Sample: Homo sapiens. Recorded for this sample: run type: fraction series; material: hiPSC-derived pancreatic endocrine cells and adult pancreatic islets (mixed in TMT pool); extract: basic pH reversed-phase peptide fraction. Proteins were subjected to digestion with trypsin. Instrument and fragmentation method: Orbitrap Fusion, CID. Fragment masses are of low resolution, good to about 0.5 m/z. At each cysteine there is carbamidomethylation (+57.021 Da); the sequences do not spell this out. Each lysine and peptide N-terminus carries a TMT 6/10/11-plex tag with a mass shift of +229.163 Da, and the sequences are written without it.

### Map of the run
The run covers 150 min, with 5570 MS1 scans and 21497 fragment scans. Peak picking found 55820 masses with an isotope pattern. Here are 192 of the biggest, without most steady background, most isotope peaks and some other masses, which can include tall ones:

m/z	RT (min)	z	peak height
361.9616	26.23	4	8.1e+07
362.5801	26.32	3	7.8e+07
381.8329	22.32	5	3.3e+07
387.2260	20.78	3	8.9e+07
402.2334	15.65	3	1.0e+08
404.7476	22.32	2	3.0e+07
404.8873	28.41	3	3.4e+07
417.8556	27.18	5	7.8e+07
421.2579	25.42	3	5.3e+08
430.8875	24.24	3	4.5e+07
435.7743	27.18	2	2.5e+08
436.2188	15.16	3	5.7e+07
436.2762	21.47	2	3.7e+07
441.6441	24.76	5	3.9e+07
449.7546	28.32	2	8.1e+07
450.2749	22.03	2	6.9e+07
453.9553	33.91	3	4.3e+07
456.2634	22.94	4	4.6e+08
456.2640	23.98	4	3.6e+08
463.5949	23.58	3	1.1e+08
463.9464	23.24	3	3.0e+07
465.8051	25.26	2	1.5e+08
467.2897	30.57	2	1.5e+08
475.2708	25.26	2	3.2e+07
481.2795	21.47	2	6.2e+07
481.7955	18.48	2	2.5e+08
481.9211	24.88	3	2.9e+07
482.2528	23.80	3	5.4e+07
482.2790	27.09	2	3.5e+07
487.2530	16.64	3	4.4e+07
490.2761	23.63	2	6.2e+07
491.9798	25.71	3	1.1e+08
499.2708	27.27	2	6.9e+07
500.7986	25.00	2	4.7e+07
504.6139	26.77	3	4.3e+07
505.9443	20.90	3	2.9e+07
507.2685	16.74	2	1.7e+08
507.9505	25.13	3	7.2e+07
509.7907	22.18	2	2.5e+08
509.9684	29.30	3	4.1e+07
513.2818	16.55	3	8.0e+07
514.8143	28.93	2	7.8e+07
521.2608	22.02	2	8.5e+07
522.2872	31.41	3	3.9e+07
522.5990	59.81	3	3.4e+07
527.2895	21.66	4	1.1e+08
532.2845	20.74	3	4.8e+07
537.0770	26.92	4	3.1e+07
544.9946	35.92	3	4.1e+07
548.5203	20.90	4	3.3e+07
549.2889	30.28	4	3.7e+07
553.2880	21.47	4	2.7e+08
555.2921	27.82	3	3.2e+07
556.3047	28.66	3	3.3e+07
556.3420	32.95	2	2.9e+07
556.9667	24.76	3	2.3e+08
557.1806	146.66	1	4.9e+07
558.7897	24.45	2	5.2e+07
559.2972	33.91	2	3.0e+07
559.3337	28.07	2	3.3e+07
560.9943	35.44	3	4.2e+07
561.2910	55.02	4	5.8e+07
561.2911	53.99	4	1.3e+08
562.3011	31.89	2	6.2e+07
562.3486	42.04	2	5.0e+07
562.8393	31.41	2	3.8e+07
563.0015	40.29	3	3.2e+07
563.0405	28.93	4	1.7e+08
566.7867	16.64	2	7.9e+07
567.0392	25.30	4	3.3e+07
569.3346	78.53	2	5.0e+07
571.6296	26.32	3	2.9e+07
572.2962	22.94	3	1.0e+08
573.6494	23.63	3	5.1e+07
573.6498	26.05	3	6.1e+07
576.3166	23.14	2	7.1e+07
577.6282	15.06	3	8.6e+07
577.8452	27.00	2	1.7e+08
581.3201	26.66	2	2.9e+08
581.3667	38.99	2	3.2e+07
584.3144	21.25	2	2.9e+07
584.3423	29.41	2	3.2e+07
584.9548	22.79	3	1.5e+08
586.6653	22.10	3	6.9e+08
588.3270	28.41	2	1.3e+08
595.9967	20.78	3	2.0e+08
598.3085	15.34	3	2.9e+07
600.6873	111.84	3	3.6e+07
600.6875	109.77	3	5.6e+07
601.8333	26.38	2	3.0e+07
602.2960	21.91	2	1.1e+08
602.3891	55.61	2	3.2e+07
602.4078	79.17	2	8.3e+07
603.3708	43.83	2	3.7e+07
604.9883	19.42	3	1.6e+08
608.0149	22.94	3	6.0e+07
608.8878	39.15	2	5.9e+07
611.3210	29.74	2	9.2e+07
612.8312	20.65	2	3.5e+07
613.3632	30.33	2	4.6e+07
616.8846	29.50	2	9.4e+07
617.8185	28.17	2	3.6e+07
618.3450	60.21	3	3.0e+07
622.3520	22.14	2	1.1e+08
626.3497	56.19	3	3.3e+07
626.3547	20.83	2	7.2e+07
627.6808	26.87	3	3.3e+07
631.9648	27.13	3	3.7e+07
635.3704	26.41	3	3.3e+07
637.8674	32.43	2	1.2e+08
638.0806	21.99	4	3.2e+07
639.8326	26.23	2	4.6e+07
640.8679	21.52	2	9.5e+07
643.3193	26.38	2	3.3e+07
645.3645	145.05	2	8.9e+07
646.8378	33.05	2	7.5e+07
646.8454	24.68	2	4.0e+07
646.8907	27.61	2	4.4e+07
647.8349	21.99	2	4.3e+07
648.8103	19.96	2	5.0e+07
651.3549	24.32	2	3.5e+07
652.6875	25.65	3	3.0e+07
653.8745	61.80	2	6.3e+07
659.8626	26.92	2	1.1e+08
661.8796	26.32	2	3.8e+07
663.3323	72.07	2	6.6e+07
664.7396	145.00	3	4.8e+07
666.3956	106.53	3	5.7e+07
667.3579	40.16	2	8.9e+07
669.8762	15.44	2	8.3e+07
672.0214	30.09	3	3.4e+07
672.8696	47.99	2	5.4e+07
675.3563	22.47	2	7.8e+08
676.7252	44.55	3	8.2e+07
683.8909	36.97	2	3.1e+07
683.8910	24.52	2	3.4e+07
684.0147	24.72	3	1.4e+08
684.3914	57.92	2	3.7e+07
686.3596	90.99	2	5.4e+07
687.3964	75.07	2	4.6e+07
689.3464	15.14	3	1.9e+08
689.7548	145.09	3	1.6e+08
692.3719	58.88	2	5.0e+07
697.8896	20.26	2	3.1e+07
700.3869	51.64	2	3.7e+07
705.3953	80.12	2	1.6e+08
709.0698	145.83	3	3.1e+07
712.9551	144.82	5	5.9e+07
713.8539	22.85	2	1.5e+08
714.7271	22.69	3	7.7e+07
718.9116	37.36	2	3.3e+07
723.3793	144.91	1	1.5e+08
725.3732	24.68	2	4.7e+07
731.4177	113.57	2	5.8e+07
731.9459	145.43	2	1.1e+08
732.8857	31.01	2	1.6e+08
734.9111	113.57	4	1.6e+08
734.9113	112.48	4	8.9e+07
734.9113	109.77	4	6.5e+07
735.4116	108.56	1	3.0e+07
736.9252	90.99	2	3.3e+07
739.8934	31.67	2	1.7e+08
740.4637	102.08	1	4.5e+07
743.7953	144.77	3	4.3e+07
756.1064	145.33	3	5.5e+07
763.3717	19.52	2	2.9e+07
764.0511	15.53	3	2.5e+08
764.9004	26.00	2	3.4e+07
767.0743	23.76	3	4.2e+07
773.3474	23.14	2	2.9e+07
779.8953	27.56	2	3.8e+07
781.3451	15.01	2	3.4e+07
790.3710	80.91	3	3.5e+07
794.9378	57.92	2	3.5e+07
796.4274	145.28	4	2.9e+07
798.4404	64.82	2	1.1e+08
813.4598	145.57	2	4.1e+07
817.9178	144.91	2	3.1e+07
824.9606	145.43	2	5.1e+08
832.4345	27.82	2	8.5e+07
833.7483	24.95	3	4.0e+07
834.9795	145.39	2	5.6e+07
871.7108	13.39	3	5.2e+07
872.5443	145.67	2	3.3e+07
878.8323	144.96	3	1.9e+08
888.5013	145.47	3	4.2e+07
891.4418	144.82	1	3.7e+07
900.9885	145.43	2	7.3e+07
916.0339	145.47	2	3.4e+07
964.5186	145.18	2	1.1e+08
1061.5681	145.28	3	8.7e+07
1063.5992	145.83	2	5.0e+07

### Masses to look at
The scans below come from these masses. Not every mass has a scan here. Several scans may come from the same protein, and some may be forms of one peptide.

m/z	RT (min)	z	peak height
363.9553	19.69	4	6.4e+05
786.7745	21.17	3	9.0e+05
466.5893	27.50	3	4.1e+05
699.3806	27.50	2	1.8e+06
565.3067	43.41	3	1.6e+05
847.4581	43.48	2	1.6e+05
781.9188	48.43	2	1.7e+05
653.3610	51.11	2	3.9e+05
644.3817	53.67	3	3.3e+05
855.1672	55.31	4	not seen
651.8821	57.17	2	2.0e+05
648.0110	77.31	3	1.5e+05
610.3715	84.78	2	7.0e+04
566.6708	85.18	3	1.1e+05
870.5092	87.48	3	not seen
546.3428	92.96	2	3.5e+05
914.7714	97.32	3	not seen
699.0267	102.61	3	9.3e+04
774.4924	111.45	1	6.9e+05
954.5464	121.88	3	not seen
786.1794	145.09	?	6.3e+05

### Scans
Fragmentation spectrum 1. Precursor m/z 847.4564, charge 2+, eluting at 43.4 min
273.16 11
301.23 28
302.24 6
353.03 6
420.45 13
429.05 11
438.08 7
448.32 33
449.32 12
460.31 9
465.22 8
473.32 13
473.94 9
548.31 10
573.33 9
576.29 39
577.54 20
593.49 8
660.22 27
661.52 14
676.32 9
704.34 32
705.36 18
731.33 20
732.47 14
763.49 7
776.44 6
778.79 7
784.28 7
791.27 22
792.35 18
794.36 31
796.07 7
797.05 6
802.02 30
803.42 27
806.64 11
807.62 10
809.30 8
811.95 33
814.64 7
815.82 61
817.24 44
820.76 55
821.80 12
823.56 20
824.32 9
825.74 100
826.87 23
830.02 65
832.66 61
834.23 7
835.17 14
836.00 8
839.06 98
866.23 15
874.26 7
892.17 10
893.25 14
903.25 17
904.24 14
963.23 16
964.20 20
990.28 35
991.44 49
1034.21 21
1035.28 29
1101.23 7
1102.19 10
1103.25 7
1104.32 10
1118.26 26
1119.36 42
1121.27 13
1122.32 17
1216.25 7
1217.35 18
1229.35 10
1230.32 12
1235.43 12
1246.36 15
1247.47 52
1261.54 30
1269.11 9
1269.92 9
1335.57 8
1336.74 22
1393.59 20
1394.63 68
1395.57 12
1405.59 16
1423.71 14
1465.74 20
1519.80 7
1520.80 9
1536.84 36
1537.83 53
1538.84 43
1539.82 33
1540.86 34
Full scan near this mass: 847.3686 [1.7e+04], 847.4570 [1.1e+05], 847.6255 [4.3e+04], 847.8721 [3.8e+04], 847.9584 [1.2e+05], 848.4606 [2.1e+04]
Best match: AFQQSTAASLTSPR (almost certain, 99%)
Assigned peaks: 273.16 -> a1; 301.23 -> b1; 448.32 -> b2; 449.32 -> b2 13C; 460.31 -> y4; 548.31 -> a3; 573.33 -> y5; 576.29 -> b3; 660.22 -> y6; 676.32 -> a4; 704.34 -> b4; 705.36 -> b4 13C; 731.33 -> y7; 763.49 -> a5; 784.28 -> y8-H2O; 791.27 -> b5; 874.26 -> b6-H2O; 903.25 -> y9; 990.28 -> y10; 1246.36 -> y12; 1335.57 -> b11; 1393.59 -> y13; 1405.59 -> b12-NH3; 1519.80 -> b13

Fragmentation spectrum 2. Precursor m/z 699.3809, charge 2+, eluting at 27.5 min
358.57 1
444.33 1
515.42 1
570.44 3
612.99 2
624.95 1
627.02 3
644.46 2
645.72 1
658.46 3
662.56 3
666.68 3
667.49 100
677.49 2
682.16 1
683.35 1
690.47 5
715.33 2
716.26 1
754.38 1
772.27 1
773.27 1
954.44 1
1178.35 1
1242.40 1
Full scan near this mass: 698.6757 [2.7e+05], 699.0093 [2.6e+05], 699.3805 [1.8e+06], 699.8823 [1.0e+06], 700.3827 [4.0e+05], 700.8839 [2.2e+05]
Best match: TLAEACM[Oxidation]K (highly likely, 90%)
Assigned peaks: 444.33 -> b2; 644.46 -> b4; 690.47 -> parent-H2O 2+; 715.33 -> b5; 716.26 -> b5 13C

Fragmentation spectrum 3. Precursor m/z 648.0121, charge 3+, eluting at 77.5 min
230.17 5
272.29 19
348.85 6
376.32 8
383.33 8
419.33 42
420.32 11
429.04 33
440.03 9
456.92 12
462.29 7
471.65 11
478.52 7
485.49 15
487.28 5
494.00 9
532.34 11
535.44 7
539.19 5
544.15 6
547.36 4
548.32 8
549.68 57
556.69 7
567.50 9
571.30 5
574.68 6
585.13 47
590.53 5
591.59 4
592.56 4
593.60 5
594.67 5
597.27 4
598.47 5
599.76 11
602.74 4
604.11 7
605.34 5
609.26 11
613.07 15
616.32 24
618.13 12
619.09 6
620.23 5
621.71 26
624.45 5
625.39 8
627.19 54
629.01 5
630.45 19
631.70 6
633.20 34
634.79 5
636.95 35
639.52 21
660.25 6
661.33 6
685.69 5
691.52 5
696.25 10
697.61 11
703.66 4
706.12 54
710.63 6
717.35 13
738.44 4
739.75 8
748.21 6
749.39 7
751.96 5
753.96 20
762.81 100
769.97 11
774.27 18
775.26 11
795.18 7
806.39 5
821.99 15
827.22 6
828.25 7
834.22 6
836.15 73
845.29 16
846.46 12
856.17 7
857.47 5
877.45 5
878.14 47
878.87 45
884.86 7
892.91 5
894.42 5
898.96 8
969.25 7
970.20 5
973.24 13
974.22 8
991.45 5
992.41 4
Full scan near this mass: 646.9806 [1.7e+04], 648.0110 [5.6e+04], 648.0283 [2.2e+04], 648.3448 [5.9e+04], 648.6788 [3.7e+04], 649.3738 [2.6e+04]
Best match: HSLECIQANQIFPR (almost certain, 99%)
Assigned peaks: 272.29 -> y2; 419.33 -> y3; 420.32 -> y3 13C; 429.04 -> b5 2+; 532.34 -> y4; 539.19 -> a3; 549.68 -> b7 2+; 585.13 -> b8 2+; 660.25 -> y5; 696.25 -> b4; 706.12 -> b10 2+; 762.81 -> b11 2+; 774.27 -> y6; 775.26 -> y6 13C; 836.15 -> b12 2+; 845.29 -> y7; 856.17 -> b5; 969.25 -> b6; 970.20 -> b6 13C; 973.24 -> y8; 974.22 -> y8 13C

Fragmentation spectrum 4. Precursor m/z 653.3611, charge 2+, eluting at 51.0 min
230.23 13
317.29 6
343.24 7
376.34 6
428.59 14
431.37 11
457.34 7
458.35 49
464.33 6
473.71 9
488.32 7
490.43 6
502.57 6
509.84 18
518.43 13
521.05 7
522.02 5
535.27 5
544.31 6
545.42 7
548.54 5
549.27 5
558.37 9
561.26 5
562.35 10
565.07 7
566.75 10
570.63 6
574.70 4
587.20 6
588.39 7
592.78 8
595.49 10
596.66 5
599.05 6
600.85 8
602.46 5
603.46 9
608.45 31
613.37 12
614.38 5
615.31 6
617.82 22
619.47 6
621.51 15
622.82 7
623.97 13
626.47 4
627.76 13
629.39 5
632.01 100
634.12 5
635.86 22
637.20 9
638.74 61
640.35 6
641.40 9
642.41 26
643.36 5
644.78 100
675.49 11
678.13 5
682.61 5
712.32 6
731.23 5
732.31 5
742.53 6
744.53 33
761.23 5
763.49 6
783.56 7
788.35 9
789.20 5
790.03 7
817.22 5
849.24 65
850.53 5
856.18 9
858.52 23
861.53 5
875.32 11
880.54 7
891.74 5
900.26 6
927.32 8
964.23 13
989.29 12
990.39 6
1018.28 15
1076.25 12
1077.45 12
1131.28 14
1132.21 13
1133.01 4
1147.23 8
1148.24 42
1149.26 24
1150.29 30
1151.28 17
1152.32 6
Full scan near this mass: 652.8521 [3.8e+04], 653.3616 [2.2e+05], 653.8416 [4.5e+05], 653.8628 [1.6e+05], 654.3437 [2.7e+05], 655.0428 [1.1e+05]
Best match: SNSLLNCIR (almost certain, 99%)
Assigned peaks: 317.29 -> b1; 518.43 -> b3; 562.35 -> y4; 613.37 -> b4-H2O; 675.49 -> y5; 744.53 -> b5; 788.35 -> y6; 789.20 -> y6 13C; 858.52 -> b6; 875.32 -> y7; 989.29 -> y8; 990.39 -> y8 13C; 1018.28 -> b7

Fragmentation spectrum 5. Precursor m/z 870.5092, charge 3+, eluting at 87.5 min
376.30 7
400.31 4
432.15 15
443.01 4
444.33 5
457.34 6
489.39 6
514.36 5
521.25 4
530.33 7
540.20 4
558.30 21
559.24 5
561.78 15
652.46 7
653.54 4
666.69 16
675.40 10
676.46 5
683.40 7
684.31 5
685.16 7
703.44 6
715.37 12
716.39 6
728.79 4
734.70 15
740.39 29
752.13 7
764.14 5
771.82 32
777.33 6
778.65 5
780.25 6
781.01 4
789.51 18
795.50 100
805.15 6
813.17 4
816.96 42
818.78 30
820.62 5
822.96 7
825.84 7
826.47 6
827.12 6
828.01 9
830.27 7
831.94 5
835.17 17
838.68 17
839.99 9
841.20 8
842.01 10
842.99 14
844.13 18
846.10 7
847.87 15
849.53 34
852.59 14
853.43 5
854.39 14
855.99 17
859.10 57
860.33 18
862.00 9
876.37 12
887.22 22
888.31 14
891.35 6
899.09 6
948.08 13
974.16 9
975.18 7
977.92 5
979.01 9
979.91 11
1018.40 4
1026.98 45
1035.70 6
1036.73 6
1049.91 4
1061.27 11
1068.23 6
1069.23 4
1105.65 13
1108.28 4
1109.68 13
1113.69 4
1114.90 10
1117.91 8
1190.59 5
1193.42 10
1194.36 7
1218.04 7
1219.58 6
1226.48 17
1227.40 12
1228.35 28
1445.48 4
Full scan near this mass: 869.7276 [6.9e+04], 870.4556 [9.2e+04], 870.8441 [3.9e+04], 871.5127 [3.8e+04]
Best match: GIGTPPNTTPIKN[Deamidated]GSPEIK (almost certain, 98%)
Assigned peaks: 376.30 -> y1; 400.31 -> b2; 457.34 -> b3; 489.39 -> y2; 558.30 -> b4; 559.24 -> b4 13C; 666.69 -> y8 2+; 715.37 -> y4; 716.39 -> y4 13C; 771.82 -> y10 2+; 818.78 -> b12 2+; 849.53 -> b7-NH3; 876.37 -> b13 2+; 948.08 -> b15 2+; 1026.98 -> y15 2+; 1061.27 -> b17 2+; 1105.65 -> y17 2+

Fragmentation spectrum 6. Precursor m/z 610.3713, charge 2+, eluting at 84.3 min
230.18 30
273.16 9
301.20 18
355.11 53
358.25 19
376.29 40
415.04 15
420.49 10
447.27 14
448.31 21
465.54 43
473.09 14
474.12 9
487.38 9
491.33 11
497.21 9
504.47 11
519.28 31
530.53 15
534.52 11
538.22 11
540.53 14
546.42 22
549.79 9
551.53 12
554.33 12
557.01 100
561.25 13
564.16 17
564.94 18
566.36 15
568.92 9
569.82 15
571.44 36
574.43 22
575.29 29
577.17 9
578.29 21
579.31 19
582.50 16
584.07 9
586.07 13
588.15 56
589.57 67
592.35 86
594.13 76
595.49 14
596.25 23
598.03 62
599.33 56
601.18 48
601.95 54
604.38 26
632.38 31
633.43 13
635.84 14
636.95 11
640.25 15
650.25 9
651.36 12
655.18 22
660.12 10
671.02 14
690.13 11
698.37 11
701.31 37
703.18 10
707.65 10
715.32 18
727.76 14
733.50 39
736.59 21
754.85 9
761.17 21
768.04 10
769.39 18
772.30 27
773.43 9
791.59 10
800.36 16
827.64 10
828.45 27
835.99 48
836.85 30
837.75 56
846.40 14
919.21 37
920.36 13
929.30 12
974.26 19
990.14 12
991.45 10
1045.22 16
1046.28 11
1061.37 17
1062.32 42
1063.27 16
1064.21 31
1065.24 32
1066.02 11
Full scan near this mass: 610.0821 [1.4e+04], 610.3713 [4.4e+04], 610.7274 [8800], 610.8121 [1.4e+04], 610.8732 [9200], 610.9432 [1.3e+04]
Best match: AFALTLQAR (almost certain, 99%)
Assigned peaks: 273.16 -> a1; 301.20 -> b1; 448.31 -> b2; 487.38 -> y4; 491.33 -> a3; 519.28 -> b3; 588.15 -> y5; 601.18 -> parent-H2O 2+; 632.38 -> b4; 633.43 -> b4 13C; 701.31 -> y6; 715.32 -> b5-H2O; 733.50 -> b5; 772.30 -> y7; 773.43 -> y7 13C; 828.45 -> b6-H2O; 846.40 -> b6; 919.21 -> y8; 920.36 -> y8 13C

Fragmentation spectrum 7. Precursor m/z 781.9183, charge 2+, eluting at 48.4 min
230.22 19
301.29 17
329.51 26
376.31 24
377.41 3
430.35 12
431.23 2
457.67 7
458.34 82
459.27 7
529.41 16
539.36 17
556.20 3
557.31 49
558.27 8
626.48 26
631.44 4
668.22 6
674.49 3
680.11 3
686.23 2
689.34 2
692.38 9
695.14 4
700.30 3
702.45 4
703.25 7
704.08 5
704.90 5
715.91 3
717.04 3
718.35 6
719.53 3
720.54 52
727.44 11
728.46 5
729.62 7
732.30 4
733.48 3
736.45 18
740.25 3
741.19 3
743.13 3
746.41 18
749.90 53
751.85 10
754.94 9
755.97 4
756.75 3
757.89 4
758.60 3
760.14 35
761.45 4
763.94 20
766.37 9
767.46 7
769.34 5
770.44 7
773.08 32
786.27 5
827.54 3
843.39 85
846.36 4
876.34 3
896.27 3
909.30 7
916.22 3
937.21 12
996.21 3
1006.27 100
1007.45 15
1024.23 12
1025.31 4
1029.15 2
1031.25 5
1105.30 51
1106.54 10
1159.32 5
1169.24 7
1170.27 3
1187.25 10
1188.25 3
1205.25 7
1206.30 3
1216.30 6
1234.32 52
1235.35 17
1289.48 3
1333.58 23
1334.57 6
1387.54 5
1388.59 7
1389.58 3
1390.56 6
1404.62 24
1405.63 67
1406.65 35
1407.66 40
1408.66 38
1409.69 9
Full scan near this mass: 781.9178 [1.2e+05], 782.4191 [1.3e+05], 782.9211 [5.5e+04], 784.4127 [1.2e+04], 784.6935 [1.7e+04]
Best match: VEVYGCSYK (almost certain, 99%)
Assigned peaks: 301.29 -> a1; 329.51 -> b1; 376.31 -> y1; 377.41 -> y1 13C; 430.35 -> a2; 458.34 -> b2; 459.27 -> b2 13C; 529.41 -> a3; 539.36 -> y2 or b3-H2O; 557.31 -> b3; 558.27 -> b3 13C; 626.48 -> y3; 692.38 -> a4; 702.45 -> b4-H2O; 720.54 -> b4; 769.34 -> y4-NH3; 773.08 -> parent-H2O 2+; 786.27 -> y4; 843.39 -> y5; 1006.27 -> y6; 1007.45 -> y6 13C; 1105.30 -> y7; 1234.32 -> y8; 1235.35 -> y8 13C

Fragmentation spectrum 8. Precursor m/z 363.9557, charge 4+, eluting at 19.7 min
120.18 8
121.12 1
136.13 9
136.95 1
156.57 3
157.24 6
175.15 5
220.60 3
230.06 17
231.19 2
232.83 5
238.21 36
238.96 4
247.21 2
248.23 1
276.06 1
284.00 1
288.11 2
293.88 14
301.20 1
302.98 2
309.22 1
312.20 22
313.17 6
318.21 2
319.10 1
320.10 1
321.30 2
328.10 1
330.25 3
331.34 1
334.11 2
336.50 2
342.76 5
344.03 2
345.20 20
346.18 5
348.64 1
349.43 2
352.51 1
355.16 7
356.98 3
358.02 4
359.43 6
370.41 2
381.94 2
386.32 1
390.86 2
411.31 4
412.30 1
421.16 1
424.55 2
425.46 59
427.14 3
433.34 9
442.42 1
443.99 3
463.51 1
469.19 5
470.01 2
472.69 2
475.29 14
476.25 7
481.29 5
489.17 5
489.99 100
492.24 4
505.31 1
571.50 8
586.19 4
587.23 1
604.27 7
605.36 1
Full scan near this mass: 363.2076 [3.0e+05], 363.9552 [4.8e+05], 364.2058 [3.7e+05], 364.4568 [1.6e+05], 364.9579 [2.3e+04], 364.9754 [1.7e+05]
Best match: DFKEYHR (almost certain, 99%)
Assigned peaks: 120.18 -> immonium F; 136.13 -> immonium Y; 175.15 -> y1; 238.21 -> y3 2+; 293.88 -> y4-H2O 2+; 312.20 -> y2; 345.20 -> b1; 425.46 -> b3 2+; 475.29 -> y3; 489.99 -> b4 2+; 492.24 -> b2; 571.50 -> b5 2+; 604.27 -> y4; 605.36 -> y4 13C

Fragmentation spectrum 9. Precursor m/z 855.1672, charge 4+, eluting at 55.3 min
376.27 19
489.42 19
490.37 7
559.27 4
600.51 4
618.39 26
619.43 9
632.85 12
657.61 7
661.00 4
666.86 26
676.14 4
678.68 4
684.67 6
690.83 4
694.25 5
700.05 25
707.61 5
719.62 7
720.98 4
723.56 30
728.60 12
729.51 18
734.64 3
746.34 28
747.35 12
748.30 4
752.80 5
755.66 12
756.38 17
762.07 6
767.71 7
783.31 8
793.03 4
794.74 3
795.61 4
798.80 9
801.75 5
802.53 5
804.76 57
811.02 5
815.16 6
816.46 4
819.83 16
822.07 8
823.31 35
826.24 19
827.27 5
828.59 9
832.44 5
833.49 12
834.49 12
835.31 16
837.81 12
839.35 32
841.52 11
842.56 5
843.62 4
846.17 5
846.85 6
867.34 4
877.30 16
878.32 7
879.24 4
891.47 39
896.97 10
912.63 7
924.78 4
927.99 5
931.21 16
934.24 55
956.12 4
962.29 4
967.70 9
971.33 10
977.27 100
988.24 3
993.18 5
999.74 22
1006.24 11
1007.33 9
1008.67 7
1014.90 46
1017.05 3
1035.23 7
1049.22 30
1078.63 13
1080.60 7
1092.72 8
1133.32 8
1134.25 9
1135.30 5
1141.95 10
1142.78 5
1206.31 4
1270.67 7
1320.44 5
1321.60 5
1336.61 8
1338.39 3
Best match: VM[Oxidation]ETSAQSSGDHQEQHVSVQEMQELK isolated at M+1 (more likely than not, 80%); else VM[Oxidation]ETSAQ[Deamidated]SSGDHQEQHVSVQEMQELK (less likely, 5%)
Either deamidation, or the instrument picked a heavier isotope.
Assigned peaks (top candidate): 376.27 -> y1; 489.42 -> y2; 490.37 -> y2 13C; 618.39 -> y3; 619.43 -> y3 13C; 666.86 -> b16 3+; 729.51 -> y4-NH3 or b12-H2O 2+; 746.34 -> y4; 747.35 -> y4 13C; 802.53 -> b13 2+; 804.76 -> b20 3+; 877.30 -> y5; 878.32 -> y5 13C; 891.47 -> b22 3+; 931.21 -> b15 2+; 934.24 -> b23 3+; 977.27 -> b24 3+; 999.74 -> b16 2+; 1014.90 -> b25 3+; 1049.22 -> b17 2+; 1092.72 -> b18 2+; 1141.95 -> b19 2+; 1270.67 -> b21 2+

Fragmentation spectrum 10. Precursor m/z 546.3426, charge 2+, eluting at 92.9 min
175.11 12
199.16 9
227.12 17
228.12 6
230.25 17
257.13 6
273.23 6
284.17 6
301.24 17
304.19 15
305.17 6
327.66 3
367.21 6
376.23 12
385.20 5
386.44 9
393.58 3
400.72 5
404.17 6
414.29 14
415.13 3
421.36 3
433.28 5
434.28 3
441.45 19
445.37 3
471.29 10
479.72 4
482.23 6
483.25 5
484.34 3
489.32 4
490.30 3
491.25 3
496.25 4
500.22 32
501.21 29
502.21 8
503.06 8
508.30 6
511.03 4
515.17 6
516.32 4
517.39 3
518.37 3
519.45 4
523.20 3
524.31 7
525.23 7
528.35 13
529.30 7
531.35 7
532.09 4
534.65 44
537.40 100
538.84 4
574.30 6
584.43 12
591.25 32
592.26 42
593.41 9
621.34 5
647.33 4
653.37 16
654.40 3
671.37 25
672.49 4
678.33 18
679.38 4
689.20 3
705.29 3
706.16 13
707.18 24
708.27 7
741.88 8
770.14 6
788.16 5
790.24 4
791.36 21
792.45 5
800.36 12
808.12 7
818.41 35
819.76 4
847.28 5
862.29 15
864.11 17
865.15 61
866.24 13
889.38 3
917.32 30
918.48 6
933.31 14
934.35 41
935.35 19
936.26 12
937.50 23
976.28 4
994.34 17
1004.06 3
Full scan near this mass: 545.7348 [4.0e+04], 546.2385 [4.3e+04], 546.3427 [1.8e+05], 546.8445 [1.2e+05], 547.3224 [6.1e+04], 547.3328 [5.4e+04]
Best match: ALGLSFVR (almost certain, 99%)
Assigned peaks: 175.11 -> y1; 257.13 -> y2-NH3; 273.23 -> a1; 301.24 -> b1; 404.17 -> y3-NH3; 414.29 -> b2; 415.13 -> b2 13C; 471.29 -> b3; 508.30 -> y4; 537.40 -> parent-H2O 2+; 584.43 -> b4; 621.34 -> y5; 653.37 -> b5-H2O; 654.40 -> b5-H2O 13C; 671.37 -> b5; 672.49 -> b5 13C; 678.33 -> y6; 679.38 -> y6 13C; 791.36 -> y7; 792.45 -> y7 13C; 800.36 -> b6-H2O; 818.41 -> b6

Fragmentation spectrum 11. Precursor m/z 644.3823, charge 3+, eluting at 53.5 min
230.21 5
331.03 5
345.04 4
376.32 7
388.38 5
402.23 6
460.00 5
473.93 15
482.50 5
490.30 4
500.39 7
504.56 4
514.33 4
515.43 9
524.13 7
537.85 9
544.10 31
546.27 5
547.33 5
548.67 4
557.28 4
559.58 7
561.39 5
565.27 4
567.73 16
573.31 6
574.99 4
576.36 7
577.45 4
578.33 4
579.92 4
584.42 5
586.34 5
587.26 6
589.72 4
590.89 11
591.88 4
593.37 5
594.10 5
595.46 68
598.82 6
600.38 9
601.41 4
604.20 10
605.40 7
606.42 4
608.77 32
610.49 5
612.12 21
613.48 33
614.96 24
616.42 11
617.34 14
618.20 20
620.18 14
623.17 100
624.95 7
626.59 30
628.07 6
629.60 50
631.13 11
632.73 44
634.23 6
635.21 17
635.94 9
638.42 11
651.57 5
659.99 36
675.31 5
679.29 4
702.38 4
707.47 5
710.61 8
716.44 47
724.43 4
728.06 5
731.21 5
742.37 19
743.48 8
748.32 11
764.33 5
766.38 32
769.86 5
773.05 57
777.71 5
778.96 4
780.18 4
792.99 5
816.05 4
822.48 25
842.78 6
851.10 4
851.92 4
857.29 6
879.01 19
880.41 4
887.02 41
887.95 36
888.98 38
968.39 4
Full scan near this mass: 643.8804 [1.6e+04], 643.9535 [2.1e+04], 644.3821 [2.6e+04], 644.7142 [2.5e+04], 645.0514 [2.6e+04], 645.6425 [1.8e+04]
Best match: KTSGNQDEILVIR (almost certain, 99%)
Assigned peaks: 473.93 -> b5 2+; 500.39 -> y4; 537.85 -> b6 2+; 595.46 -> b7 2+ or y5-H2O; 613.48 -> y5; 638.42 -> parent-H2O 3+; 659.99 -> b8 2+; 716.44 -> b9 2+; 742.37 -> y6; 743.48 -> y6 13C; 773.05 -> b10 2+; 822.48 -> b11 2+; 879.01 -> b12 2+

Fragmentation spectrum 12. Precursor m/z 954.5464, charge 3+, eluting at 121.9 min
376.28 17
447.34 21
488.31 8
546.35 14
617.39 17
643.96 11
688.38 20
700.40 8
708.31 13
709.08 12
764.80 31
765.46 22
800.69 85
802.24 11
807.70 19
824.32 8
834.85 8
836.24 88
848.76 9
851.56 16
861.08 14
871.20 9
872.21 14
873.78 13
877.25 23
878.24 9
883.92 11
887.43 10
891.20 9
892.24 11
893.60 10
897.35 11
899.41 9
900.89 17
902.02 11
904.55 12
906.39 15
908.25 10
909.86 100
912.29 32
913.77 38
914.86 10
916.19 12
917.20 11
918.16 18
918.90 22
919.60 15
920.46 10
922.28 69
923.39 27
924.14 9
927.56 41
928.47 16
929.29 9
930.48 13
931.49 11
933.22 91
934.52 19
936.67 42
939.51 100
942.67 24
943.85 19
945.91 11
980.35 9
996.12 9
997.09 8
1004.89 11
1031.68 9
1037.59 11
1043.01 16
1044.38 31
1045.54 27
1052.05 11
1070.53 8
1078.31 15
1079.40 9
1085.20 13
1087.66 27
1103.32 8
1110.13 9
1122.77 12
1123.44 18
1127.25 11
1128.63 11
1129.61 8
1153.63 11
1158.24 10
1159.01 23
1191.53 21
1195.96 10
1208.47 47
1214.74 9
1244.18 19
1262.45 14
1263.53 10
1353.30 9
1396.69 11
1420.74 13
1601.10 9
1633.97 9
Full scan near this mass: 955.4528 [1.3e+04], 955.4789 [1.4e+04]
Best match: KGAILSEEELAAM[Oxidation]SPTAAAVAK (almost certain, 99%)
Assigned peaks: 376.28 -> y1; 447.34 -> y2; 546.35 -> y3; 617.39 -> y4; 643.96 -> b8 2+; 688.38 -> y5; 708.31 -> b9 2+; 764.80 -> b10 2+; 800.69 -> b11 2+; 836.24 -> b12 2+; 909.86 -> b13 2+; 939.51 -> y8-H2O; 1044.38 -> y9; 1052.05 -> b16 2+; 1087.66 -> b17 2+; 1191.53 -> y10; 1208.47 -> b20 2+; 1262.45 -> y11; 1263.53 -> y11 13C

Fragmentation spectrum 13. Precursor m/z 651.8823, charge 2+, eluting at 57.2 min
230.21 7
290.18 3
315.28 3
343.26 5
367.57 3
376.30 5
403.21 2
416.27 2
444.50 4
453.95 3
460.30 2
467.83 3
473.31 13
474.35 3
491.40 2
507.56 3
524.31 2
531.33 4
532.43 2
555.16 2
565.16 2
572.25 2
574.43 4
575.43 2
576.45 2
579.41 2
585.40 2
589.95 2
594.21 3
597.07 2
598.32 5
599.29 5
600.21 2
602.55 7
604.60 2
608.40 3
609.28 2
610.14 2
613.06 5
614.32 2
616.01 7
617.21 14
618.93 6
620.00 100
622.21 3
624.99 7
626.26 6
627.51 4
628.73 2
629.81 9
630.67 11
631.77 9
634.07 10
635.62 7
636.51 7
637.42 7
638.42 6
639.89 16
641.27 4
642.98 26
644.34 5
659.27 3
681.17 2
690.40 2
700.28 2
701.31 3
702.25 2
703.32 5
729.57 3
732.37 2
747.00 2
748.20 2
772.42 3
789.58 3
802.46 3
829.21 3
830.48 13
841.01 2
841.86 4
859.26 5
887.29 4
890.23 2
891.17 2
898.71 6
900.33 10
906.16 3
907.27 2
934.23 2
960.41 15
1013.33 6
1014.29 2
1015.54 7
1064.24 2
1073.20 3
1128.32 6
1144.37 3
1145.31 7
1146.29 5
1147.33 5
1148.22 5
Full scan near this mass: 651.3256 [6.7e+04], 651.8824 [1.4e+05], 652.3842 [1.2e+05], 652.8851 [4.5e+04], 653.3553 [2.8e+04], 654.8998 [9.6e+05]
Best match: LTSLGEGQLR (almost certain, 99%)
Assigned peaks: 315.28 -> a1; 343.26 -> b1; 473.31 -> y4; 474.35 -> y4 13C; 531.33 -> b3; 641.27 -> y6-H2O; 642.98 -> parent-H2O 2+; 644.34 -> b4; 659.27 -> y6; 701.31 -> b5; 702.25 -> b5 13C; 772.42 -> y7; 830.48 -> b6; 960.41 -> y9; 1015.54 -> b8

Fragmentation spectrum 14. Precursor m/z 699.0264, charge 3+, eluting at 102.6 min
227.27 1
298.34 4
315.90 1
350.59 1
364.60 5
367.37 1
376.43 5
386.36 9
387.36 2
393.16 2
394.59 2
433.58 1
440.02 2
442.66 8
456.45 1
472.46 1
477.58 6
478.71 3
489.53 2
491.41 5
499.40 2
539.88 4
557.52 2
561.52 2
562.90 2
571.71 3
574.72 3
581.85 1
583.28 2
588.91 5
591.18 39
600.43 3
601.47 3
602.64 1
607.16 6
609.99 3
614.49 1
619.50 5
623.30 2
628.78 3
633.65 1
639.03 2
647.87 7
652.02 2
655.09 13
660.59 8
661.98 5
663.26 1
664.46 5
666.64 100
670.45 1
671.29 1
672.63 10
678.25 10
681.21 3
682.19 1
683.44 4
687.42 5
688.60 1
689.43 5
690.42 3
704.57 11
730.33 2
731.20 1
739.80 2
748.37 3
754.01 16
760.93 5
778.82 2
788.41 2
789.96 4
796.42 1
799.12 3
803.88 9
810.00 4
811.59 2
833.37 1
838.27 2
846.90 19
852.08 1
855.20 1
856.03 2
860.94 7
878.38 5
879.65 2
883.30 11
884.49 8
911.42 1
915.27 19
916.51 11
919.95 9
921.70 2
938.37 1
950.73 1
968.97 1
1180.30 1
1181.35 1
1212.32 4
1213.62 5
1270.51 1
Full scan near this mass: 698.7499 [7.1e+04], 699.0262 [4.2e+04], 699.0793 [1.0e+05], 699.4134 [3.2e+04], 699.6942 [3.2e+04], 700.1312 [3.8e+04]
Best match: EIEEGQPEAPWTLPGGR (almost certain, 99%)
Assigned peaks: 386.36 -> y4; 387.36 -> y4 13C; 477.58 -> y9 2+; 591.18 -> y11 2+; 655.09 -> y12 2+ or b10 2+; 683.44 -> y13 2+; 730.33 -> b4; 731.20 -> b4 13C; 803.88 -> y15-NH3 2+ or y15-H2O 2+; 846.90 -> b13-H2O 2+ or b13-NH3 2+; 883.30 -> y8; 915.27 -> b6; 1212.32 -> b9

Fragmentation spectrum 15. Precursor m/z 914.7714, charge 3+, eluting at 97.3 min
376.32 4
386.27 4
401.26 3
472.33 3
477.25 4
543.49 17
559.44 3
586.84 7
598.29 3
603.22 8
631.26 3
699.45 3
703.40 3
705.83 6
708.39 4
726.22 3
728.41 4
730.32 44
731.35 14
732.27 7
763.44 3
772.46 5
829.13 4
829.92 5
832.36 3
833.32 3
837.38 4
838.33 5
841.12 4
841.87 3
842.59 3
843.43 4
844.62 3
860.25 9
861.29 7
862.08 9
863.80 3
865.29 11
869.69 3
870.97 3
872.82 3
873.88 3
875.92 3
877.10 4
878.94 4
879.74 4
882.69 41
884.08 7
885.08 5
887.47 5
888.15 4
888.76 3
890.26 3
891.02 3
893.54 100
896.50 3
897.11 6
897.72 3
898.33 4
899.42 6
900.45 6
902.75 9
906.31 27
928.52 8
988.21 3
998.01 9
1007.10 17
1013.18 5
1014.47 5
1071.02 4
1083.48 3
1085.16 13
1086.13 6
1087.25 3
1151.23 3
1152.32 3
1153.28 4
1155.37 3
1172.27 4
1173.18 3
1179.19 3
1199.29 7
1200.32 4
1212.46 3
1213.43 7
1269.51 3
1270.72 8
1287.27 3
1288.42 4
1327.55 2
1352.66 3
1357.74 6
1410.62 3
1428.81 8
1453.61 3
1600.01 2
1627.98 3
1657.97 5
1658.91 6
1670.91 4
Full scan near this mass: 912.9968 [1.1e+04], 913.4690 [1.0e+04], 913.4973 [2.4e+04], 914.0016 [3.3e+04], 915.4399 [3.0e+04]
Best match: CQLVPWSVQQDSPGAQEGCGPGR (almost certain, 99%)
Assigned peaks: 386.27 -> y4; 543.49 -> y11 2+; 586.84 -> y12 2+; 603.22 -> y6; 631.26 -> b3; 708.39 -> y14 2+; 730.32 -> b4; 731.35 -> b4 13C; 860.25 -> y8; 865.29 -> y17 2+; 906.31 -> b14 2+; 998.01 -> y19-H2O 2+; 1007.10 -> y19 2+; 1083.48 -> b7-NH3; 1327.55 -> b9

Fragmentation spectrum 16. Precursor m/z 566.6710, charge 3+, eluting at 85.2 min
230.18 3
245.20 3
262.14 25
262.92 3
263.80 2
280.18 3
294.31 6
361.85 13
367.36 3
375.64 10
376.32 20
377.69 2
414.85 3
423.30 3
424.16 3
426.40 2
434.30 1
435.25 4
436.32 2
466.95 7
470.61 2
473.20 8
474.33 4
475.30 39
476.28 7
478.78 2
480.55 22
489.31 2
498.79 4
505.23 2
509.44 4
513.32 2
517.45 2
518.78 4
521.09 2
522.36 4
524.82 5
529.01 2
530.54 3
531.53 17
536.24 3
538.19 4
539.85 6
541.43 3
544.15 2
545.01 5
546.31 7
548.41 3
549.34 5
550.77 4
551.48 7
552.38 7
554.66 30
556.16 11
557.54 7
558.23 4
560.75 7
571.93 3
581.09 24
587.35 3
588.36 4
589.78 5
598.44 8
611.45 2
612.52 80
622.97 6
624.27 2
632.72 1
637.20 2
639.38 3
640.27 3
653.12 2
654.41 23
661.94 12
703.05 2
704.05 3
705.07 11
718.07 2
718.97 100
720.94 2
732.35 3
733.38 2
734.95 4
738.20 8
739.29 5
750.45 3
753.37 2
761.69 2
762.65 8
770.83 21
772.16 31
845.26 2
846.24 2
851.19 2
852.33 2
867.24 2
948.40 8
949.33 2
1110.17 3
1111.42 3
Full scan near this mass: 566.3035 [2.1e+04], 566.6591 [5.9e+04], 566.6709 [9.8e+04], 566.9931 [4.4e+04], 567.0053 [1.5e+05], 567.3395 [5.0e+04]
Best match: KYPLTVFESR (almost certain, 99%)
Assigned peaks: 262.14 -> y2; 375.64 -> b2 2+; 480.55 -> b4 2+; 531.53 -> b5 2+; 538.19 -> y4; 556.16 -> y9 2+; 581.09 -> b6 2+; 587.35 -> b1; 654.41 -> b7 2+; 718.97 -> b8 2+; 738.20 -> y6; 750.45 -> b2; 948.40 -> y8; 949.33 -> y8 13C; 1111.42 -> y9

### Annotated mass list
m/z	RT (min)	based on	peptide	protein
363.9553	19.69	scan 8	DFKEYHR	SMARCA4 (or a close relative)
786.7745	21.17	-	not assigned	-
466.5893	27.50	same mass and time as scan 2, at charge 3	TLAEACM[Oxidation]K	DSC2
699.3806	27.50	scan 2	TLAEACM[Oxidation]K	DSC2
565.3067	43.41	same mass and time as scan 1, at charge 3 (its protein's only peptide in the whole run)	AFQQSTAASLTSPR	TCTN3 (rests on one peptide)
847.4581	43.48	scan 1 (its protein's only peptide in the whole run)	AFQQSTAASLTSPR	TCTN3 (rests on one peptide)
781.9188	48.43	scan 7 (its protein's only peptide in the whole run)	VEVYGCSYK	CNTNAP5 (rests on one peptide)
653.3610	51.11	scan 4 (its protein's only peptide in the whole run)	SNSLLNCIR	SLC27A6 (rests on one peptide)
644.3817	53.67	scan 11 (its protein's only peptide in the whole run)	KTSGNQDEILVIR	DNM1 (rests on one peptide)
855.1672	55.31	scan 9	VM[Oxidation]ETSAQSSGDHQEQHVSVQEMQELK isolated at M+1 (uncertain)	TPR
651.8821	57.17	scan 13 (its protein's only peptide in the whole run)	LTSLGEGQLR	LRFN3 (rests on one peptide)
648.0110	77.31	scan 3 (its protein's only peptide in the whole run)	HSLECIQANQIFPR	MTMR3 (rests on one peptide)
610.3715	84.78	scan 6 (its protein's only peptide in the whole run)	AFALTLQAR	PCDHGB6 (rests on one peptide)
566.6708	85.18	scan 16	KYPLTVFESR	NSD2
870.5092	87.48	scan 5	GIGTPPNTTPIKN[Deamidated]GSPEIK	NSD2
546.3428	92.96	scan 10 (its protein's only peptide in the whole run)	ALGLSFVR	DPH1 (rests on one peptide)
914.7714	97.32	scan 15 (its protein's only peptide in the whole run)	CQLVPWSVQQDSPGAQEGCGPGR	THSD7A (rests on one peptide)
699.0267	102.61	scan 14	EIEEGQPEAPWTLPGGR	SCRIB
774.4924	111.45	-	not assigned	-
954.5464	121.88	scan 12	KGAILSEEELAAM[Oxidation]SPTAAAVAK	TPR
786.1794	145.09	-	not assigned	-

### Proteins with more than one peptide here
- Scans 5 and 16: 2 peptides of Histone-lysine N-methyltransferase NSD2 (NSD2, O96028). These scans cover residues 107-125 and 746-755 of its 1365 residues.
- Scans 9 and 12: 2 peptides of Nucleoprotein TPR (TPR, P12270). These scans cover residues 366-387 and 1455-1480 of its 2363 residues.